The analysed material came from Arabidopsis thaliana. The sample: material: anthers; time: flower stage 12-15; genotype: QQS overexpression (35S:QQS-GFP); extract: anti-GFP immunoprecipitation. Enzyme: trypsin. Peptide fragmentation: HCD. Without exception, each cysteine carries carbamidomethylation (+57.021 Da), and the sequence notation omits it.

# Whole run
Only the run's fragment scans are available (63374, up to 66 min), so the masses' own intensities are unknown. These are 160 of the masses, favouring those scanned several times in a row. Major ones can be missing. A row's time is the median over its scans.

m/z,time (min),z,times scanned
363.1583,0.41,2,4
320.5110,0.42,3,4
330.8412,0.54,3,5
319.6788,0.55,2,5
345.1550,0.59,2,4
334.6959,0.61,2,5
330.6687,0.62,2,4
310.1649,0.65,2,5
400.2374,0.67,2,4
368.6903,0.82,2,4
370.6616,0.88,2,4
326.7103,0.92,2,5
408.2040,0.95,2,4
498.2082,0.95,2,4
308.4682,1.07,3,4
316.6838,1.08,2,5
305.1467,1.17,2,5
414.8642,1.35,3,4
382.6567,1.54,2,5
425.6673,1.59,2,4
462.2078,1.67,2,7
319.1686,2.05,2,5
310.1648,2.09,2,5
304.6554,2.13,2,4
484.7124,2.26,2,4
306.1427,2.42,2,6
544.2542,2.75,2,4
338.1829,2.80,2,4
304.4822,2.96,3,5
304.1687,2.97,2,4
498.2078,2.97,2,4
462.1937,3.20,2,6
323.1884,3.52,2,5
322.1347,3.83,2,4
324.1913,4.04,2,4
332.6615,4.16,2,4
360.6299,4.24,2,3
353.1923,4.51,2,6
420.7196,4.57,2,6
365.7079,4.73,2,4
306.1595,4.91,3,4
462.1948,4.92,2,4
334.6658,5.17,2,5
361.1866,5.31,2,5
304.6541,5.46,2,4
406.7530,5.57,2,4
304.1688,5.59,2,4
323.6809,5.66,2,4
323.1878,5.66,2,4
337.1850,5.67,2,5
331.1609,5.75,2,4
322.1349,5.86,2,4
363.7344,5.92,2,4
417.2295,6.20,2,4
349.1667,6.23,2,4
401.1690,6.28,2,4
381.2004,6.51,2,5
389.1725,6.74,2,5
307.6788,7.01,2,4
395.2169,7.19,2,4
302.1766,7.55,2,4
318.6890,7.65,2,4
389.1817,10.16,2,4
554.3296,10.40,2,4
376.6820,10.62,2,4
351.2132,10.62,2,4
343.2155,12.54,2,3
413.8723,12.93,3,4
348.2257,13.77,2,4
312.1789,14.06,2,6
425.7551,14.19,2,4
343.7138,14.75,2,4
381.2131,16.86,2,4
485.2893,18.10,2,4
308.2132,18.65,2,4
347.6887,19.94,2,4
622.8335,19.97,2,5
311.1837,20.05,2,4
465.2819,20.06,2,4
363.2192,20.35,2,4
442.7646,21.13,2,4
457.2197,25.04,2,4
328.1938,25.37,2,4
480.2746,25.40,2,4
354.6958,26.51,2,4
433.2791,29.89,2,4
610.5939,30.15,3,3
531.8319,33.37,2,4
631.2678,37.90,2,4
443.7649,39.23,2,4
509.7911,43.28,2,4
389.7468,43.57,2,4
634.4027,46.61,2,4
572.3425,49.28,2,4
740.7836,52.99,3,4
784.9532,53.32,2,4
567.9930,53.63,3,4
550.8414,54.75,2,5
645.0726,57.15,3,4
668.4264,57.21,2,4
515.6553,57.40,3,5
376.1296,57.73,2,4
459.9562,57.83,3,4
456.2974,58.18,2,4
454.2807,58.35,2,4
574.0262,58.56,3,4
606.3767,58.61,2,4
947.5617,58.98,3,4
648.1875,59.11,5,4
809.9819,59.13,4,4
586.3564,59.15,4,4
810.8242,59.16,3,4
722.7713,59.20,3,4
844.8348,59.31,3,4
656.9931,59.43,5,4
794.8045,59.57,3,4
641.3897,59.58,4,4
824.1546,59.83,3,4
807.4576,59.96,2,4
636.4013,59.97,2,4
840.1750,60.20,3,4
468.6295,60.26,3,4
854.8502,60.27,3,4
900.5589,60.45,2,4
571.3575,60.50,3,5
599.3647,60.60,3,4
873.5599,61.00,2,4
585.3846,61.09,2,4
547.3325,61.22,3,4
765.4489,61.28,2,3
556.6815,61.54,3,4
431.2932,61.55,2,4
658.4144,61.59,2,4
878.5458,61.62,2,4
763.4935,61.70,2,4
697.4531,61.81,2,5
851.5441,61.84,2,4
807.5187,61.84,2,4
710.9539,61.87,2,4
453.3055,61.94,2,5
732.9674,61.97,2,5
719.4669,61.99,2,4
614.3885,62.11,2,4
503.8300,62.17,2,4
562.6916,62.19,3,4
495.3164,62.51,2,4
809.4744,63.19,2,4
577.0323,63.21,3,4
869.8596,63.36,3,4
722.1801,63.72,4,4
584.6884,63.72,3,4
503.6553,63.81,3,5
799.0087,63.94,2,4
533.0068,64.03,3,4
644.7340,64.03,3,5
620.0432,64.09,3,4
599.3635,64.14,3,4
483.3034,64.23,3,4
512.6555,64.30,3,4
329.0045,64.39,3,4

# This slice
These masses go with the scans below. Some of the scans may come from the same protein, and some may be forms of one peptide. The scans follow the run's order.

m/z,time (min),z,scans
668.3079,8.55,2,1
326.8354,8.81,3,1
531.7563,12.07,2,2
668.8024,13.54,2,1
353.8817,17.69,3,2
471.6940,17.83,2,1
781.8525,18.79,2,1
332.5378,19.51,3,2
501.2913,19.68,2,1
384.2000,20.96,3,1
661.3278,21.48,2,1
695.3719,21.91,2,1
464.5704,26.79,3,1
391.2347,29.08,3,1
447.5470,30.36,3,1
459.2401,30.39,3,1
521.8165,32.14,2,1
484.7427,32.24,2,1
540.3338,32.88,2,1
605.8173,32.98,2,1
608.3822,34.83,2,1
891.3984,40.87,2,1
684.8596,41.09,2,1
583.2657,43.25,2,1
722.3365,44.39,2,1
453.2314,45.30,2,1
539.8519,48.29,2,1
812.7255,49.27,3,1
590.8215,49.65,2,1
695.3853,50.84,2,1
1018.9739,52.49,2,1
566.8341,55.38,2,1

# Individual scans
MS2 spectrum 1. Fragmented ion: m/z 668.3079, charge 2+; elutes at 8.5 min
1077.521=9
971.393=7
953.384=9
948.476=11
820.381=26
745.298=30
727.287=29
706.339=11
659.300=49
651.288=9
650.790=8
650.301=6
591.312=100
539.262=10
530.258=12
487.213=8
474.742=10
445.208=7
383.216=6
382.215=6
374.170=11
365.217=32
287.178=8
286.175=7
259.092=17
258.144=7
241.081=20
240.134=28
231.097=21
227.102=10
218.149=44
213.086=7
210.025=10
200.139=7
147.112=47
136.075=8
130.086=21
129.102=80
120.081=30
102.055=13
Labelled peaks:
a1 102.055
imm(F) 120.081
y1-H2O 129.102
y1-NH3 130.086
y1 147.112
y2-H2O 200.139
internal DP 213.086
y2 218.149
internal PE 227.102
a2 231.097
internal EK-H2O 240.134
b2-H2O 241.081
internal EK 258.144
b2 259.092
y3 365.217
internal PEF 374.170
internal PEFA 445.208
y8^2+ 474.742
internal EKND 487.213
y9-H2O^2+ 530.258
y9^2+ 539.262
y5 591.312
precursor-H2O^2+ 659.300
y6 706.339
b6-H2O 727.287
b6 745.298
y7 820.381
y8 948.476
b8-H2O 953.384
b8 971.393
y9 1077.521
ID: EEEKNDPEFAK [confident, 99%]

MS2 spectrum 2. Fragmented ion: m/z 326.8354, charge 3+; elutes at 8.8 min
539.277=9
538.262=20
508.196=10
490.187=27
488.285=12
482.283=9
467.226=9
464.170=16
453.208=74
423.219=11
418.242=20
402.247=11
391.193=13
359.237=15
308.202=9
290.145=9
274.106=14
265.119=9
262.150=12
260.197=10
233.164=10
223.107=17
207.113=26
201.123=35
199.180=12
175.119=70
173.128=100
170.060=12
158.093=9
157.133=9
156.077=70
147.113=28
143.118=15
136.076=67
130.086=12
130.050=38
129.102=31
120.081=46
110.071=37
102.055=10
Labelled peaks:
a1 102.055
imm(H) 110.071
y1-NH3 158.093
y1 175.119
y4 482.283
ID: EMHVGHLR [possible, 50%]; else another sequence or form [possible, 50%]

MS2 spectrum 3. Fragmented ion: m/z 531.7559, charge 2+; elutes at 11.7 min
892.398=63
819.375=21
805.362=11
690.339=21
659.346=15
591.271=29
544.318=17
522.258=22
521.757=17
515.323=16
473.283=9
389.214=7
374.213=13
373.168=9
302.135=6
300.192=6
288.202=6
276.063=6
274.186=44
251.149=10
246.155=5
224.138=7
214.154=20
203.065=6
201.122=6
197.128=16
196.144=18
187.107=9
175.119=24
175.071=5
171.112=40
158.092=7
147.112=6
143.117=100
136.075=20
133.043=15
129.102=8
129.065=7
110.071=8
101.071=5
Labelled peaks:
a2 143.117
y1-NH3 158.092
b2 171.112
internal SD-CO 175.071
y1 175.119
internal VS 187.107
internal SD 203.065
y2 274.186
internal VSD 302.135
b4 373.168
y3 389.214
y5 591.271
y6 690.339
y7 805.362
y8 892.398
ID: AVSDVSDDVR [confident, 99%]

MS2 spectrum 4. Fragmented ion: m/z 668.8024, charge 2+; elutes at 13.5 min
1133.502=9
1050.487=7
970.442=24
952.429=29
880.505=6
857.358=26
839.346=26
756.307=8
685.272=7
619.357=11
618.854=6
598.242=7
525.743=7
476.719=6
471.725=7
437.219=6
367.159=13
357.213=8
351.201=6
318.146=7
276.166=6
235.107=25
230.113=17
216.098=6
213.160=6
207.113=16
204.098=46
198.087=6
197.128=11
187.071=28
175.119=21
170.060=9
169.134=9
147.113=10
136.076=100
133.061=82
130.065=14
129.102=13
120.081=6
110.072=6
Labelled peaks:
imm(H) 110.072
y1 133.061
imm(Y) 136.076
y2-NH3 187.071
y2 204.098
internal YA-CO 207.113
internal YA 235.107
y3 367.159
b9-H2O^2+ 476.719
b5 598.242
b6 685.272
b7 756.307
b8-H2O 839.346
b8 857.358
b9-H2O 952.429
b9 970.442
b10 1133.502
ID: NSVCHSATIYAN [confident, 99%]

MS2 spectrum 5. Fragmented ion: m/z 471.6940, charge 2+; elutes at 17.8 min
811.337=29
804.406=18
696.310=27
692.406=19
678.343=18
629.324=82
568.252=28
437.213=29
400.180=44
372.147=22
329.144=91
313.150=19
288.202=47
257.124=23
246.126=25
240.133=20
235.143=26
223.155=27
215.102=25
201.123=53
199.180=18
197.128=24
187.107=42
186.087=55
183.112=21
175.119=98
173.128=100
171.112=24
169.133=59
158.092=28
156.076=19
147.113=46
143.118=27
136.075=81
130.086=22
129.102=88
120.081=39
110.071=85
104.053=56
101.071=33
Labelled peaks:
imm(Q) 101.071
imm(M) 104.053
imm(F) 120.081
y1-NH3 158.092
y1 175.119
y3 437.213
y4 568.252
y5 696.310
y6 811.337
ID: MDQMFDR [confident, 99%]

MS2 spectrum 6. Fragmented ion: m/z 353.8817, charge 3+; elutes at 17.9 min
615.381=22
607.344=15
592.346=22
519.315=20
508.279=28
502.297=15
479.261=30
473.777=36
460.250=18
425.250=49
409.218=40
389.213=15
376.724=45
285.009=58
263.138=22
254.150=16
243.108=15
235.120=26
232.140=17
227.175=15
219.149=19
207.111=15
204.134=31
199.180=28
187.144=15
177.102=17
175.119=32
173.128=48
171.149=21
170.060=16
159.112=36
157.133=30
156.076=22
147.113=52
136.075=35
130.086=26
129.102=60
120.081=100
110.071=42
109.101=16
Labelled peaks:
imm(H) 110.071
y1-H2O 129.102
y1-NH3 130.086
y1 147.113
y2 204.134
internal NAG 243.108
y7^2+ 376.724
y4 389.213
y8^2+ 425.250
y9^2+ 473.777
y5 502.297
y6 615.381
ID: IPPHLLNAGK [confident, 99%]

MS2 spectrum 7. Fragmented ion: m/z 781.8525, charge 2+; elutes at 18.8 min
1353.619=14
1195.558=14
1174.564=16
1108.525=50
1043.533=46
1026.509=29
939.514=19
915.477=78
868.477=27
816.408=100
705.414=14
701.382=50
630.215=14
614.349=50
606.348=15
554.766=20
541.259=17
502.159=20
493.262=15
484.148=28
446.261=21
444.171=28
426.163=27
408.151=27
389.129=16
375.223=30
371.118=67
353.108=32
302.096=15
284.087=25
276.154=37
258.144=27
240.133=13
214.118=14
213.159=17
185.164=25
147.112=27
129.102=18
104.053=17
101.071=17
Labelled peaks:
imm(Q) 101.071
imm(M) 104.053
y1-H2O 129.102
y1 147.112
internal PAA 240.133
y2-H2O 258.144
y2 276.154
b3-H2O 284.087
b3 302.096
b4-H2O 371.118
y3 375.223
b4 389.129
y4 446.261
b5-H2O 502.159
y6 614.349
b6-H2O 630.215
y7 701.382
y8 816.408
y9 915.477
y10-NH3 1026.509
y10 1043.533
y11 1174.564
ID: EGDSMQVDSPAAVEK [confident, 99%]

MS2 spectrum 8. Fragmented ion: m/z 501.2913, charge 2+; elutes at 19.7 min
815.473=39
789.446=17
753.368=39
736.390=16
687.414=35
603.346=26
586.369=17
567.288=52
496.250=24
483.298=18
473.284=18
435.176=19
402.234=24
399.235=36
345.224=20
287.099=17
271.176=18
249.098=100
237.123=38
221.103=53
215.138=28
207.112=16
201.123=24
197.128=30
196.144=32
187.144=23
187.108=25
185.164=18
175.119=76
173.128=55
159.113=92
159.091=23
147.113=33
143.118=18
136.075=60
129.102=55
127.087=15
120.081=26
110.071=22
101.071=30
Labelled peaks:
imm(Q) 101.071
a2 159.113
y1 175.119
b2 187.108
y2-NH3 271.176
y3 345.224
y7-H2O^2+ 399.235
y4 473.284
y5 586.369
y6 687.414
y7 815.473
ID: SVQTLQGLR [confident, 99%]

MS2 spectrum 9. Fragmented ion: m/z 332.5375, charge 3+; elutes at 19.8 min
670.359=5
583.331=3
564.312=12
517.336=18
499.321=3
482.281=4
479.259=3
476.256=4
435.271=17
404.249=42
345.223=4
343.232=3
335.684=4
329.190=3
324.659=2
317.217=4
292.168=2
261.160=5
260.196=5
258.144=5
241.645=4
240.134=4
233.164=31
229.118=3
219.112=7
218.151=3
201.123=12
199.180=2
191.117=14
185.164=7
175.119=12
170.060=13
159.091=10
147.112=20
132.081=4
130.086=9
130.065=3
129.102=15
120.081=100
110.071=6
Labelled peaks:
imm(H) 110.071
y1 175.119
a2 185.164
y4^2+ 241.645
y5^2+ 292.168
y6^2+ 335.684
y3 345.223
y4 482.281
y5 583.331
y6 670.359
ID: VILSTHLGR [probable, 85%]; else another sequence or form [unlikely, 15%]

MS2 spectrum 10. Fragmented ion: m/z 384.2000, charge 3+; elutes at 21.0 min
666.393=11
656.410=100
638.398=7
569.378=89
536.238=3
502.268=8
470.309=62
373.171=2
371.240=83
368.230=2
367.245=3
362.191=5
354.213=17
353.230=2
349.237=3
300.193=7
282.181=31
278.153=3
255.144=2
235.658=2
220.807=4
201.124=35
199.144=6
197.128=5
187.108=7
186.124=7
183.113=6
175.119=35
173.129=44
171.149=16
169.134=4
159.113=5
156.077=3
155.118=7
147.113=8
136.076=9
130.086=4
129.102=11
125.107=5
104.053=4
Labelled peaks: -
ID: unassigned

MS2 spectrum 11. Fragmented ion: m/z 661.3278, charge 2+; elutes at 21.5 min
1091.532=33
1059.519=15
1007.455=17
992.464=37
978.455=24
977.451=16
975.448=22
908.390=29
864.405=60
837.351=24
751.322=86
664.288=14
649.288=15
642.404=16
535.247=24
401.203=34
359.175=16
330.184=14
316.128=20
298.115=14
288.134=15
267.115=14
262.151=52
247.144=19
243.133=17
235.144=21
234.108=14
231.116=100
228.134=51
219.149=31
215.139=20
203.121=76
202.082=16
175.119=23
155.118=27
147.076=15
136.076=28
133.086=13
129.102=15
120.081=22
Labelled peaks:
y1 175.119
a2 203.121
internal VQ 228.134
b2 231.116
y2 262.151
b3 330.184
internal MVQ 359.175
internal ISEA 401.203
y5 535.247
y6 664.288
y7 751.322
y8 864.405
y9 992.464
y10 1091.532
ID: VMVQISEASDSR [confident, 99%]

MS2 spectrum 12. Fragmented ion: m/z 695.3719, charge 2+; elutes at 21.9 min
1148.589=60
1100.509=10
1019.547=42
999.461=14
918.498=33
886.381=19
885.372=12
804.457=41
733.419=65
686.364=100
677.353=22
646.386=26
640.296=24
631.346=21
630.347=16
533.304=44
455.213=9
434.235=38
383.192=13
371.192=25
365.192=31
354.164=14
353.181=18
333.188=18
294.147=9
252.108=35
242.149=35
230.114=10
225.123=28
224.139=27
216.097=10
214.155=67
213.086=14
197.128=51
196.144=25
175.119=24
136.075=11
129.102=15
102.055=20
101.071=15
Labelled peaks:
a1 101.071
imm(E) 102.055
y1 175.119
a2 214.155
internal TN 216.097
b2-H2O 224.139
b2-NH3 225.123
b2 242.149
y3 333.188
b3-H2O 353.181
b3-NH3 354.164
b3 371.192
y4 434.235
b4-NH3 455.213
y5 533.304
y12^2+ 631.346
b6-NH3 640.296
y6 646.386
precursor-H2O^2+ 686.364
y7 733.419
y8 804.457
y9 918.498
y10 1019.547
y11 1148.589
ID: QLETNASIVTGTR [confident, 99%]

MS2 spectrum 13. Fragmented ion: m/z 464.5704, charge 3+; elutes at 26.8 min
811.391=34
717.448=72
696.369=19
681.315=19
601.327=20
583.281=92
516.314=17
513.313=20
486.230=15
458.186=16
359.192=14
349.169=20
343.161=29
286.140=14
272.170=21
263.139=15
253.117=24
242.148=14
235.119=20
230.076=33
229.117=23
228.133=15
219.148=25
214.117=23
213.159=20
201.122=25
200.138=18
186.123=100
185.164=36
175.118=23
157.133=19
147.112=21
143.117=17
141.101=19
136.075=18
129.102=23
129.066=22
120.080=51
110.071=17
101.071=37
Labelled peaks:
imm(H) 110.071
imm(Y) 136.075
y1 175.118
y4 516.314
ID: M(+15.99)LEYSHVEVLR [possible, 60%]; else another sequence or form [possible, 40%]

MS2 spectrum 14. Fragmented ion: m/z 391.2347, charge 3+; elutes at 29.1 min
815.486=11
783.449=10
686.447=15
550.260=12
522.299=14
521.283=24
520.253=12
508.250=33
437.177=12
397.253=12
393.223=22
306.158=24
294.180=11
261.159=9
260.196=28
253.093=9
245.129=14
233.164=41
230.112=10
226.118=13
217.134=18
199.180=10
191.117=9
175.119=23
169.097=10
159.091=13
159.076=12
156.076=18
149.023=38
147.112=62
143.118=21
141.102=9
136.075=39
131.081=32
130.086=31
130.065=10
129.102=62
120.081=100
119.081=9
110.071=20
Labelled peaks:
y1-H2O 129.102
y1-NH3 130.086
y1 147.112
y2 260.196
y7 815.486
ID: LDKLEEAIIK [probable, 90%]

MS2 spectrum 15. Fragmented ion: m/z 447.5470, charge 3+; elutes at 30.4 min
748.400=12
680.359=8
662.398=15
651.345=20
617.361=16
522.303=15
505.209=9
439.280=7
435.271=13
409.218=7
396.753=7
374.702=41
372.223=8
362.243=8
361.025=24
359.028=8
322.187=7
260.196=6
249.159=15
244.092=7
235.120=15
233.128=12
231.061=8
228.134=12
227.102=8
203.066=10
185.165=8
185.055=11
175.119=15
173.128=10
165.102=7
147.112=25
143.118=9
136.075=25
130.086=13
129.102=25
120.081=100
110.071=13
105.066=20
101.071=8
Labelled peaks:
imm(Q) 101.071
imm(H) 110.071
imm(F) 120.081
y1-H2O 129.102
y1-NH3 130.086
y1 147.112
ID: FDQVFESFHGK [possible, 60%]; else another sequence or form [possible, 40%]

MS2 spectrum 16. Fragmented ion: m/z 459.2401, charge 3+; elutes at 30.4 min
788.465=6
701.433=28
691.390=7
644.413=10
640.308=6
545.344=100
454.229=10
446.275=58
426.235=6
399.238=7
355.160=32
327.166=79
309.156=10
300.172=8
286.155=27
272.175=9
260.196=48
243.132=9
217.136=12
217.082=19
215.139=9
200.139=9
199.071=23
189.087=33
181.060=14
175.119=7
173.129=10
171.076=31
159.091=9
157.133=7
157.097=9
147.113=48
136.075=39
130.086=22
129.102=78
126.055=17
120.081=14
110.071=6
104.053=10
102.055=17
Labelled peaks:
imm(E) 102.055
imm(M) 104.053
imm(H) 110.071
imm(Y) 136.075
y1 175.119
a2 217.136
ID: MLEYSHVEVLR [possible, 60%]; else TSIITRFMYDK selected as M+1 [unlikely, 15%]; else another sequence or form [unlikely, 25%]
The evidence is split between these peptides.
Probable co-eluting peptide: ESGVVWLK, charge 2, m/z 459.26; its peaks: y1 147.113, b2 217.082, y2 260.196, y3 446.275, y4 545.344, y5 644.413, y6 701.433, y7 788.465

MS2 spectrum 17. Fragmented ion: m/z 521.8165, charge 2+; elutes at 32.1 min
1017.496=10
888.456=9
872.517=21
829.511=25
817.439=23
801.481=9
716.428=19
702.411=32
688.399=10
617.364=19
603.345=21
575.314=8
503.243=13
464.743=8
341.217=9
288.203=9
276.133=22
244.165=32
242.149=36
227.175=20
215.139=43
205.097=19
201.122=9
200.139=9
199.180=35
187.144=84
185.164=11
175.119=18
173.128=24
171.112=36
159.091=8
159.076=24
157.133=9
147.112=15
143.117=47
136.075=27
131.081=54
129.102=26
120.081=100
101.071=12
Labelled peaks:
a2 143.117
b2 171.112
y1 175.119
b3 242.149
y2 288.203
b4 341.217
y5 603.345
y6 702.411
y7 801.481
y8 872.517
ID: AVAVVSVELR [confident, 99%]

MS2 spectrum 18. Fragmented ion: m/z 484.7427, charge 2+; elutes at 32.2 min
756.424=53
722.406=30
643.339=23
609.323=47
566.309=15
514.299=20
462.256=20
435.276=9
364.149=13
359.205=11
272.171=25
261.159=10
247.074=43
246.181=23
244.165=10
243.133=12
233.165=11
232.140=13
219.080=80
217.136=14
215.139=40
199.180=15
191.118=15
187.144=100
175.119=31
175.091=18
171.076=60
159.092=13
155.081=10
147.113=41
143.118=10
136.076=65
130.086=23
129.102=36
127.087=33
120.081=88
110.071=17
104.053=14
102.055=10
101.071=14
Labelled peaks:
imm(E) 102.055
imm(M) 104.053
imm(F) 120.081
y1-H2O 129.102
y1-NH3 130.086
y1 147.113
a2 219.080
y2 246.181
b2 247.074
internal FSE 364.149
y4 462.256
y5 609.323
y6 722.406
ID: DMIFSEVK [confident, 99%]

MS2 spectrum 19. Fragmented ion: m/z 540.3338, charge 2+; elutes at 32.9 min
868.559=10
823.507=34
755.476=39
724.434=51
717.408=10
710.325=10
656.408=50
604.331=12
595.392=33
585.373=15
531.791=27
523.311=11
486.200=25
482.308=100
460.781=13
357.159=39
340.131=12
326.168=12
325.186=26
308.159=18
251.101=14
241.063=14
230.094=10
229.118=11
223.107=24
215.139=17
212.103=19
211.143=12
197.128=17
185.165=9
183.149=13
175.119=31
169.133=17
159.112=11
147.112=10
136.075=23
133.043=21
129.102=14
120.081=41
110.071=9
Labelled peaks:
y1 175.119
b2 212.103
b3-NH3 308.159
b3 325.186
y5 585.373
y6 656.408
y7 755.476
y8 868.559
ID: NPLVATPVLR [confident, 99%]

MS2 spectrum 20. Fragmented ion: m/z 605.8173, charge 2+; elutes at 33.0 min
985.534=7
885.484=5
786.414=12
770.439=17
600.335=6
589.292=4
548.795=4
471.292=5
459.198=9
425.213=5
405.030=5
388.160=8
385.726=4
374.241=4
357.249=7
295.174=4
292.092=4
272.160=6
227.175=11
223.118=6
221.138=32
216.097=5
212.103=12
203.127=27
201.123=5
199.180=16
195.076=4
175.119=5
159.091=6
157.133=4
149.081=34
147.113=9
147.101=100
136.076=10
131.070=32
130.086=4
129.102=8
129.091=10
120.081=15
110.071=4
Labelled peaks:
y1-H2O 129.102
y1-NH3 130.086
y1 147.113
imm(W) 159.091
b2-NH3 195.076
b2 212.103
y3 357.249
b4 425.213
y4 471.292
y9^2+ 548.795
y5 600.335
y6 786.414
y7 885.484
ID: NPNVWENPLK [confident, 99%]

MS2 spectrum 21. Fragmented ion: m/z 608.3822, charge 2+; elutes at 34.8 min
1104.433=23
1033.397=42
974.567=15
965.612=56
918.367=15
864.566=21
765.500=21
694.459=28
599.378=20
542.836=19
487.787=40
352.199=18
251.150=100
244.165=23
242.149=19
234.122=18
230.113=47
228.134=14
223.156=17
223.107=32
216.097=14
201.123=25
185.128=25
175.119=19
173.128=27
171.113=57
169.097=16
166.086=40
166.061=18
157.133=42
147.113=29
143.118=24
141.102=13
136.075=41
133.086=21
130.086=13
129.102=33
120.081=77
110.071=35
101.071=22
Labelled peaks:
imm(H) 110.071
y1 175.119
a2 223.156
b2 251.150
b3 352.199
y10-H2O^2+ 542.836
precursor-H2O^2+ 599.378
y6 694.459
y7 765.500
y8 864.566
y9 965.612
ID: LHTVAPLLVPR [confident, 99%]

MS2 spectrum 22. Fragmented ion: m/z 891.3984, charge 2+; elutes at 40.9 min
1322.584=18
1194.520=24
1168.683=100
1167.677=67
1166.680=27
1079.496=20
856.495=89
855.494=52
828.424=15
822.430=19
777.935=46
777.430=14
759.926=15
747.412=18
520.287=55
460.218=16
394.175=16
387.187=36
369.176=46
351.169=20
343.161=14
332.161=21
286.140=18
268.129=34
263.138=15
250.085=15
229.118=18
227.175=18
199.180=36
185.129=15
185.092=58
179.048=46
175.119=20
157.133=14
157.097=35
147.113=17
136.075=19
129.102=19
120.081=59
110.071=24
Labelled peaks:
imm(F) 120.081
a2 157.097
y1 175.119
b2 185.092
internal GDL 286.140
b3 332.161
internal DLN 343.161
b4 460.218
y4 520.287
y6 747.412
y9 1079.496
y10 1194.520
y11 1322.584
ID: SPFQQDCGDLNPFTR [confident, 99%]

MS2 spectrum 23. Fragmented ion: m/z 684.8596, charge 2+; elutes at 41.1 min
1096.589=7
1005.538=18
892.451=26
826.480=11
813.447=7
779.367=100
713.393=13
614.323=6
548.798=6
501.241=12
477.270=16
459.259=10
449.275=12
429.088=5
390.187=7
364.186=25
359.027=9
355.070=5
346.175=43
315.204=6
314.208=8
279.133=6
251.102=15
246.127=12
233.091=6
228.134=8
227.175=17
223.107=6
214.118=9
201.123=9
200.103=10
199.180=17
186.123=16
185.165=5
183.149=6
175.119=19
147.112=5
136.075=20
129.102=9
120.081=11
Labelled peaks:
imm(Y) 136.075
y1 175.119
internal II-CO 199.180
internal SI 201.123
a2 223.107
internal II 227.175
b2-H2O 233.091
b2 251.102
internal SII 314.208
b3-H2O 346.175
b3 364.186
y6^2+ 390.187
a4 449.275
b4-H2O 459.259
b4 477.270
y6 779.367
y7 892.451
y8 1005.538
ID: YSIIIPTYNER [confident, 99%]
Probable co-eluting peptide: NVDTLIVIPNDR, charge 2, m/z 684.88; its peaks: b2 214.118, y4 501.241, y5 614.323, y6 713.393, y7 826.480

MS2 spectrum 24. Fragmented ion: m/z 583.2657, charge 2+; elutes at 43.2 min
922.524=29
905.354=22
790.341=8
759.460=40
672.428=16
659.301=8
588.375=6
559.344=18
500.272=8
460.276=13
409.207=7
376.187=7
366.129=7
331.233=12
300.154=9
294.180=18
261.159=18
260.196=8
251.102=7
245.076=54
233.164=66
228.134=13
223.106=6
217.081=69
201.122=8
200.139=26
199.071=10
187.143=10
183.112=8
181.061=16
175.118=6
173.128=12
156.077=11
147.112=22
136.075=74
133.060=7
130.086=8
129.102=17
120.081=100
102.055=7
Labelled peaks:
imm(F) 120.081
y1-H2O 129.102
y1-NH3 130.086
imm(Y) 136.075
y1 147.112
internal SY-CO 223.106
a2 233.164
internal SY 251.102
b2 261.159
y2 294.180
internal SYD 366.129
b3 376.187
y3 409.207
y5 659.301
y6 790.341
ID: FLDMSYDFK [confident, 99%]
Probable co-eluting peptide: DEYSLVEALK, charge 2, m/z 583.80; its peaks: b2 245.076, y2 260.196, y3 331.233, y4 460.276, y5 559.344, y6 672.428, y7 759.460, y8 922.524

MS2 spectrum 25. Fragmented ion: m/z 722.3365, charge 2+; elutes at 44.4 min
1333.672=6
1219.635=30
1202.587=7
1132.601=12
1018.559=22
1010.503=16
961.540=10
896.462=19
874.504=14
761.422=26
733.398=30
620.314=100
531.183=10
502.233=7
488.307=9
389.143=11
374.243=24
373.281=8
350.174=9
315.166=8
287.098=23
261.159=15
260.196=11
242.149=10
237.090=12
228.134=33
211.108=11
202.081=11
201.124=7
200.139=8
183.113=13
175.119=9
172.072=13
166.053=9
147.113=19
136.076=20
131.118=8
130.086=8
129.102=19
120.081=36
Labelled peaks:
imm(F) 120.081
imm(Y) 136.076
b2 172.072
y1 175.119
internal GSG 202.081
b3 287.098
b5-NH3 531.183
y6 620.314
y7 733.398
y8 896.462
y9 1010.503
ID: GNDFNYLPFGSGR [confident, 99%]

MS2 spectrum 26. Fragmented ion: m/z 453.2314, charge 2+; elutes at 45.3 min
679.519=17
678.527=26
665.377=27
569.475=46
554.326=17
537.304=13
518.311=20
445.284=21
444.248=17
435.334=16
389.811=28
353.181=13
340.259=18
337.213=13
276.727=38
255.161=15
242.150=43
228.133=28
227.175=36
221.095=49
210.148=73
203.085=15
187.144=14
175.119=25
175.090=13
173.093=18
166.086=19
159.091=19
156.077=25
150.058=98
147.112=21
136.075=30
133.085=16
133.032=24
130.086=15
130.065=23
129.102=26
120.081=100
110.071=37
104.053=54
Labelled peaks:
imm(M) 104.053
y1 150.058
y2-H2O 203.085
y2 221.095
internal GAL 242.150
b4-NH3 353.181
b6-NH3 537.304
b6 554.326
ID: QGALIAMAM [likely, 70%]; else another sequence or form [unlikely, 30%]

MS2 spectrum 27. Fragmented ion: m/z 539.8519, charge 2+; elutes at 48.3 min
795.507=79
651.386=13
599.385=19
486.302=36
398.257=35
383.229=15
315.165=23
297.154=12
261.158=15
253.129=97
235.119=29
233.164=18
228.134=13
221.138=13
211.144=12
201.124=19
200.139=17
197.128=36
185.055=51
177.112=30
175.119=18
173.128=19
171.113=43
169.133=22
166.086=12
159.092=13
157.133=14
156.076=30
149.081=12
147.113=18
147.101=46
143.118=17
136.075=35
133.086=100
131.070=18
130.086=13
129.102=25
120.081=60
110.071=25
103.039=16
Labelled peaks:
a2 143.118
b2 171.113
y1 175.119
y7^2+ 398.257
y4 486.302
y5 599.385
y7 795.507
ID: VAIPVIPTIR [confident, 99%]

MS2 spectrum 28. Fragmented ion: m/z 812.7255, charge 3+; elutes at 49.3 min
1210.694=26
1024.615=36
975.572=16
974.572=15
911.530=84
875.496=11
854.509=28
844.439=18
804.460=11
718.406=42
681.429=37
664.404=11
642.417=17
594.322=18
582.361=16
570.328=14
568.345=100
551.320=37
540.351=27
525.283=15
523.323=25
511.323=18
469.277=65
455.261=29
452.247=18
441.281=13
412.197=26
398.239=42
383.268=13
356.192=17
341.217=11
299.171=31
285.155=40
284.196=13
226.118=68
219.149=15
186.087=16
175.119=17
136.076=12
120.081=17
Labelled peaks:
imm(Y) 136.076
b2-H2O 226.118
y6 594.322
ID: DKEWTPEELDQTAEAVGYGAVK [possible, 60%]; else another sequence or form [possible, 40%]

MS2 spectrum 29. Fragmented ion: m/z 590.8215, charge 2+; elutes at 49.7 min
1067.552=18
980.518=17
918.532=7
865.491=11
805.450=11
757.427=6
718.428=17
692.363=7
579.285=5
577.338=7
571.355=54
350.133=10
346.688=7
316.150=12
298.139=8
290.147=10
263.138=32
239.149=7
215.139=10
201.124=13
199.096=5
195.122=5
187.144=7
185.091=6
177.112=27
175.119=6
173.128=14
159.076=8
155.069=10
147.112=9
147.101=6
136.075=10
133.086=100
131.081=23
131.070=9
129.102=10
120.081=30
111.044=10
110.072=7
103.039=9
Labelled peaks:
imm(F) 120.081
a2 173.128
y1 175.119
b2 201.124
b3-H2O 298.139
b3 316.150
internal SDF 350.133
y5 571.355
y6 718.428
y7 865.491
y8 980.518
y9 1067.552
ID: ISDFFPVLSR [confident, 99%]

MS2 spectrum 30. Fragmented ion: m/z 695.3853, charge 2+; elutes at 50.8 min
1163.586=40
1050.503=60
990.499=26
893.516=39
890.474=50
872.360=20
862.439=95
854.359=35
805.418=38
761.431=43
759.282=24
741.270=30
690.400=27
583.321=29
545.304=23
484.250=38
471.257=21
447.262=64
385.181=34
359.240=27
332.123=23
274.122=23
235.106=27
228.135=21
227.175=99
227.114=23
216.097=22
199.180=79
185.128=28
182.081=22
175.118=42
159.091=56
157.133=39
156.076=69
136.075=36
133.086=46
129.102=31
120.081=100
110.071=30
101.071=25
Labelled peaks:
y1 175.118
a2 199.180
b2 227.175
y6 690.400
y7 761.431
y8 890.474
y9 1050.503
y10 1163.586
ID: LLLCEATAIVMR [confident, 99%]

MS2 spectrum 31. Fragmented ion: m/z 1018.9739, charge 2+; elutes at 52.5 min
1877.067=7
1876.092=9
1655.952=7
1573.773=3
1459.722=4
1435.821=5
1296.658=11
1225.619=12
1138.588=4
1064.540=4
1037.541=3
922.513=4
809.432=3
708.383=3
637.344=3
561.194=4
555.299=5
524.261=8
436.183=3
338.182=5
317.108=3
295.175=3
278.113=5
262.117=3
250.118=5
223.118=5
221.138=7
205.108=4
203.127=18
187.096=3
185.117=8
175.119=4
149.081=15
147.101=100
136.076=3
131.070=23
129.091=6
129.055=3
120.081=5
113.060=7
Labelled peaks:
imm(F) 120.081
imm(Y) 136.076
y1 175.119
internal GGF 262.117
b4 317.108
y2 338.182
internal NYAS 436.183
y3 524.261
b6-NH3 561.194
y4 637.344
y5 708.383
y6 809.432
y7 922.513
y8 1037.541
y9 1138.588
y10 1225.619
y11 1296.658
y12 1459.722
y13 1573.773
ID: SDGGFNYASTDLTALWYR [confident, 99%]

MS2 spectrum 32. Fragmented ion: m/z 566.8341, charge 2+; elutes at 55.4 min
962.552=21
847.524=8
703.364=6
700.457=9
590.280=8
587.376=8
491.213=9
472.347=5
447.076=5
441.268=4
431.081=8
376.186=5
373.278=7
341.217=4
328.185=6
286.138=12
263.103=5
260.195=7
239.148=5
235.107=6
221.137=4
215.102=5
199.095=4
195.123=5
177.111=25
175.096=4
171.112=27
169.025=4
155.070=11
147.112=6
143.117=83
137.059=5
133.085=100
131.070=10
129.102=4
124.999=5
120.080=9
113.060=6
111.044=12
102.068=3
Labelled peaks:
imm(F) 120.080
y1-H2O 129.102
a2 143.117
y1 147.112
b2 171.112
internal VD 215.102
internal DF-CO 235.107
y2 260.195
internal DF 263.103
b3 286.138
internal LDV 328.185
y3 373.278
internal DFL 376.186
internal LDVL 441.268
y4 472.347
internal DFLD 491.213
y5 587.376
y6 700.457
y7 847.524
y8 962.552
ID: AVDFLDVLLK [confident, 99%]

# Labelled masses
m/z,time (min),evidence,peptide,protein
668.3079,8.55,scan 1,EEEKNDPEFAK,PGK1 (or a close relative)
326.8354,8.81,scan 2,EMHVGHLR (uncertain),"EMB1027 (or a close relative), if the peptide is right"
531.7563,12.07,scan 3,AVSDVSDDVR,RPN2A (or a close relative)
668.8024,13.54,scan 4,NSVCHSATIYAN,RPN2A (or a close relative)
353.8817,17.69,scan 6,IPPHLLNAGK,hypothetical protein (A0A178W7W7)
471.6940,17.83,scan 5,MDQMFDR,Cytochrome P450 (A0A5S9YBK7)
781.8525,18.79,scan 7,EGDSMQVDSPAAVEK,RPN2A
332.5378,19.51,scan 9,VILSTHLGR,PGK1 (or a close relative)
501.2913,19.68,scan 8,SVQTLQGLR,BIG
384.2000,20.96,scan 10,unknown,-
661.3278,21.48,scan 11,VMVQISEASDSR,RPN2A (or a close relative)
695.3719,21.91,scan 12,QLETNASIVTGTR,DPMS1
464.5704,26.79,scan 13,M(+15.99)LEYSHVEVLR (uncertain),"EMB1027, if the peptide is right"
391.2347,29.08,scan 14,LDKLEEAIIK,RPN2A (or a close relative)
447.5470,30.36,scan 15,FDQVFESFHGK (uncertain),"BIG, if the peptide is right"
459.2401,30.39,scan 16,MLEYSHVEVLR (uncertain),"EMB1027, if the peptide is right"
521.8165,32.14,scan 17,AVAVVSVELR,hypothetical protein (A0A178W7W7)
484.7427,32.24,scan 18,DMIFSEVK,Y3IP1
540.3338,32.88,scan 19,NPLVATPVLR,Cytochrome P450 (A0A5S9YBK7)
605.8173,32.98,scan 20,NPNVWENPLK,Cytochrome P450 (A0A5S9YBK7)
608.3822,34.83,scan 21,LHTVAPLLVPR,Cytochrome P450 (A0A5S9YBK7)
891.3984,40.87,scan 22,SPFQQDCGDLNPFTR,BIG
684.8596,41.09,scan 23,YSIIIPTYNER,DPMS1
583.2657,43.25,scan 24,FLDMSYDFK,Cytochrome P450 (A0A5S9YBK7)
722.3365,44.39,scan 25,GNDFNYLPFGSGR,Cytochrome P450 (A0A5S9YBK7)
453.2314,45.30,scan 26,QGALIAMAM (uncertain),"RPN2A (or a close relative), if the peptide is right"
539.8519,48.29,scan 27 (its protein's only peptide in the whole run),VAIPVIPTIR,Ankyrin repeat family protein (Q8GXW8) (rests on one peptide)
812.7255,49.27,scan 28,DKEWTPEELDQTAEAVGYGAVK (uncertain),"EMB1027, if the peptide is right"
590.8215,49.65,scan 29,ISDFFPVLSR,Cytochrome P450 (A0A5S9YBK7)
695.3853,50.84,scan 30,LLLCEATAIVMR,EMB1027 (or a close relative)
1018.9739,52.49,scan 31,SDGGFNYASTDLTALWYR,EMB1027 (or a close relative)
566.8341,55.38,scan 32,AVDFLDVLLK,Cytochrome P450 (A0A5S9YBK7)

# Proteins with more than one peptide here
- Scans 1 and 9: 2 peptides of Phosphoglycerate kinase 1, chloroplastic (PGK1, Q9LD57). These scans cover residues 134-142 and 201-211 of its 481 residues. Each could also come from a close relative.
- Scans 3, 4, 7, 11 and 14: 5 peptides of 26S proteasome non-ATPase regulatory subunit 1 homolog A (RPN2A, O48844). These scans cover residues 164-173, 371-382, 616-625, 704-715 and 888-902 of its 1004 residues. 4 of the peptides could also come from a close relative. Scan 26 may belong here too.
- Scans 5, 19, 20, 21, 24, 25, 29 and 32: 8 peptides of Cytochrome P450 (C24_LOCUS24512, A0A5S9YBK7). These scans cover residues 234-243, 260-266, 283-292, 379-389, 418-427, 433-454 and 502-511 of its 519 residues.
- Scans 6 and 17: 2 peptides of hypothetical protein (At1g04290, A0A178W7W7). These scans cover residues 55-64 and 123-132 of its 155 residues.
- Scans 8 and 22: 2 peptides of Auxin transport protein BIG (BIG, Q9SRU2). These scans cover residues 233-247 and 3623-3631 of its 5098 residues. Scan 15 may belong here too.
- Scans 12 and 23: 2 peptides of Dolichol-phosphate mannosyltransferase subunit 1 (DPMS1, Q9LM93). These scans cover residues 15-25 and 121-133 of its 246 residues.
- Scans 30 and 31: 2 peptides of Arginine--tRNA ligase, chloroplastic/mitochondrial (EMB1027, O23247). These scans cover residues 368-385 and 617-628 of its 642 residues. Each could also come from a close relative. Scans 2, 13, 16 and 28 may belong here too.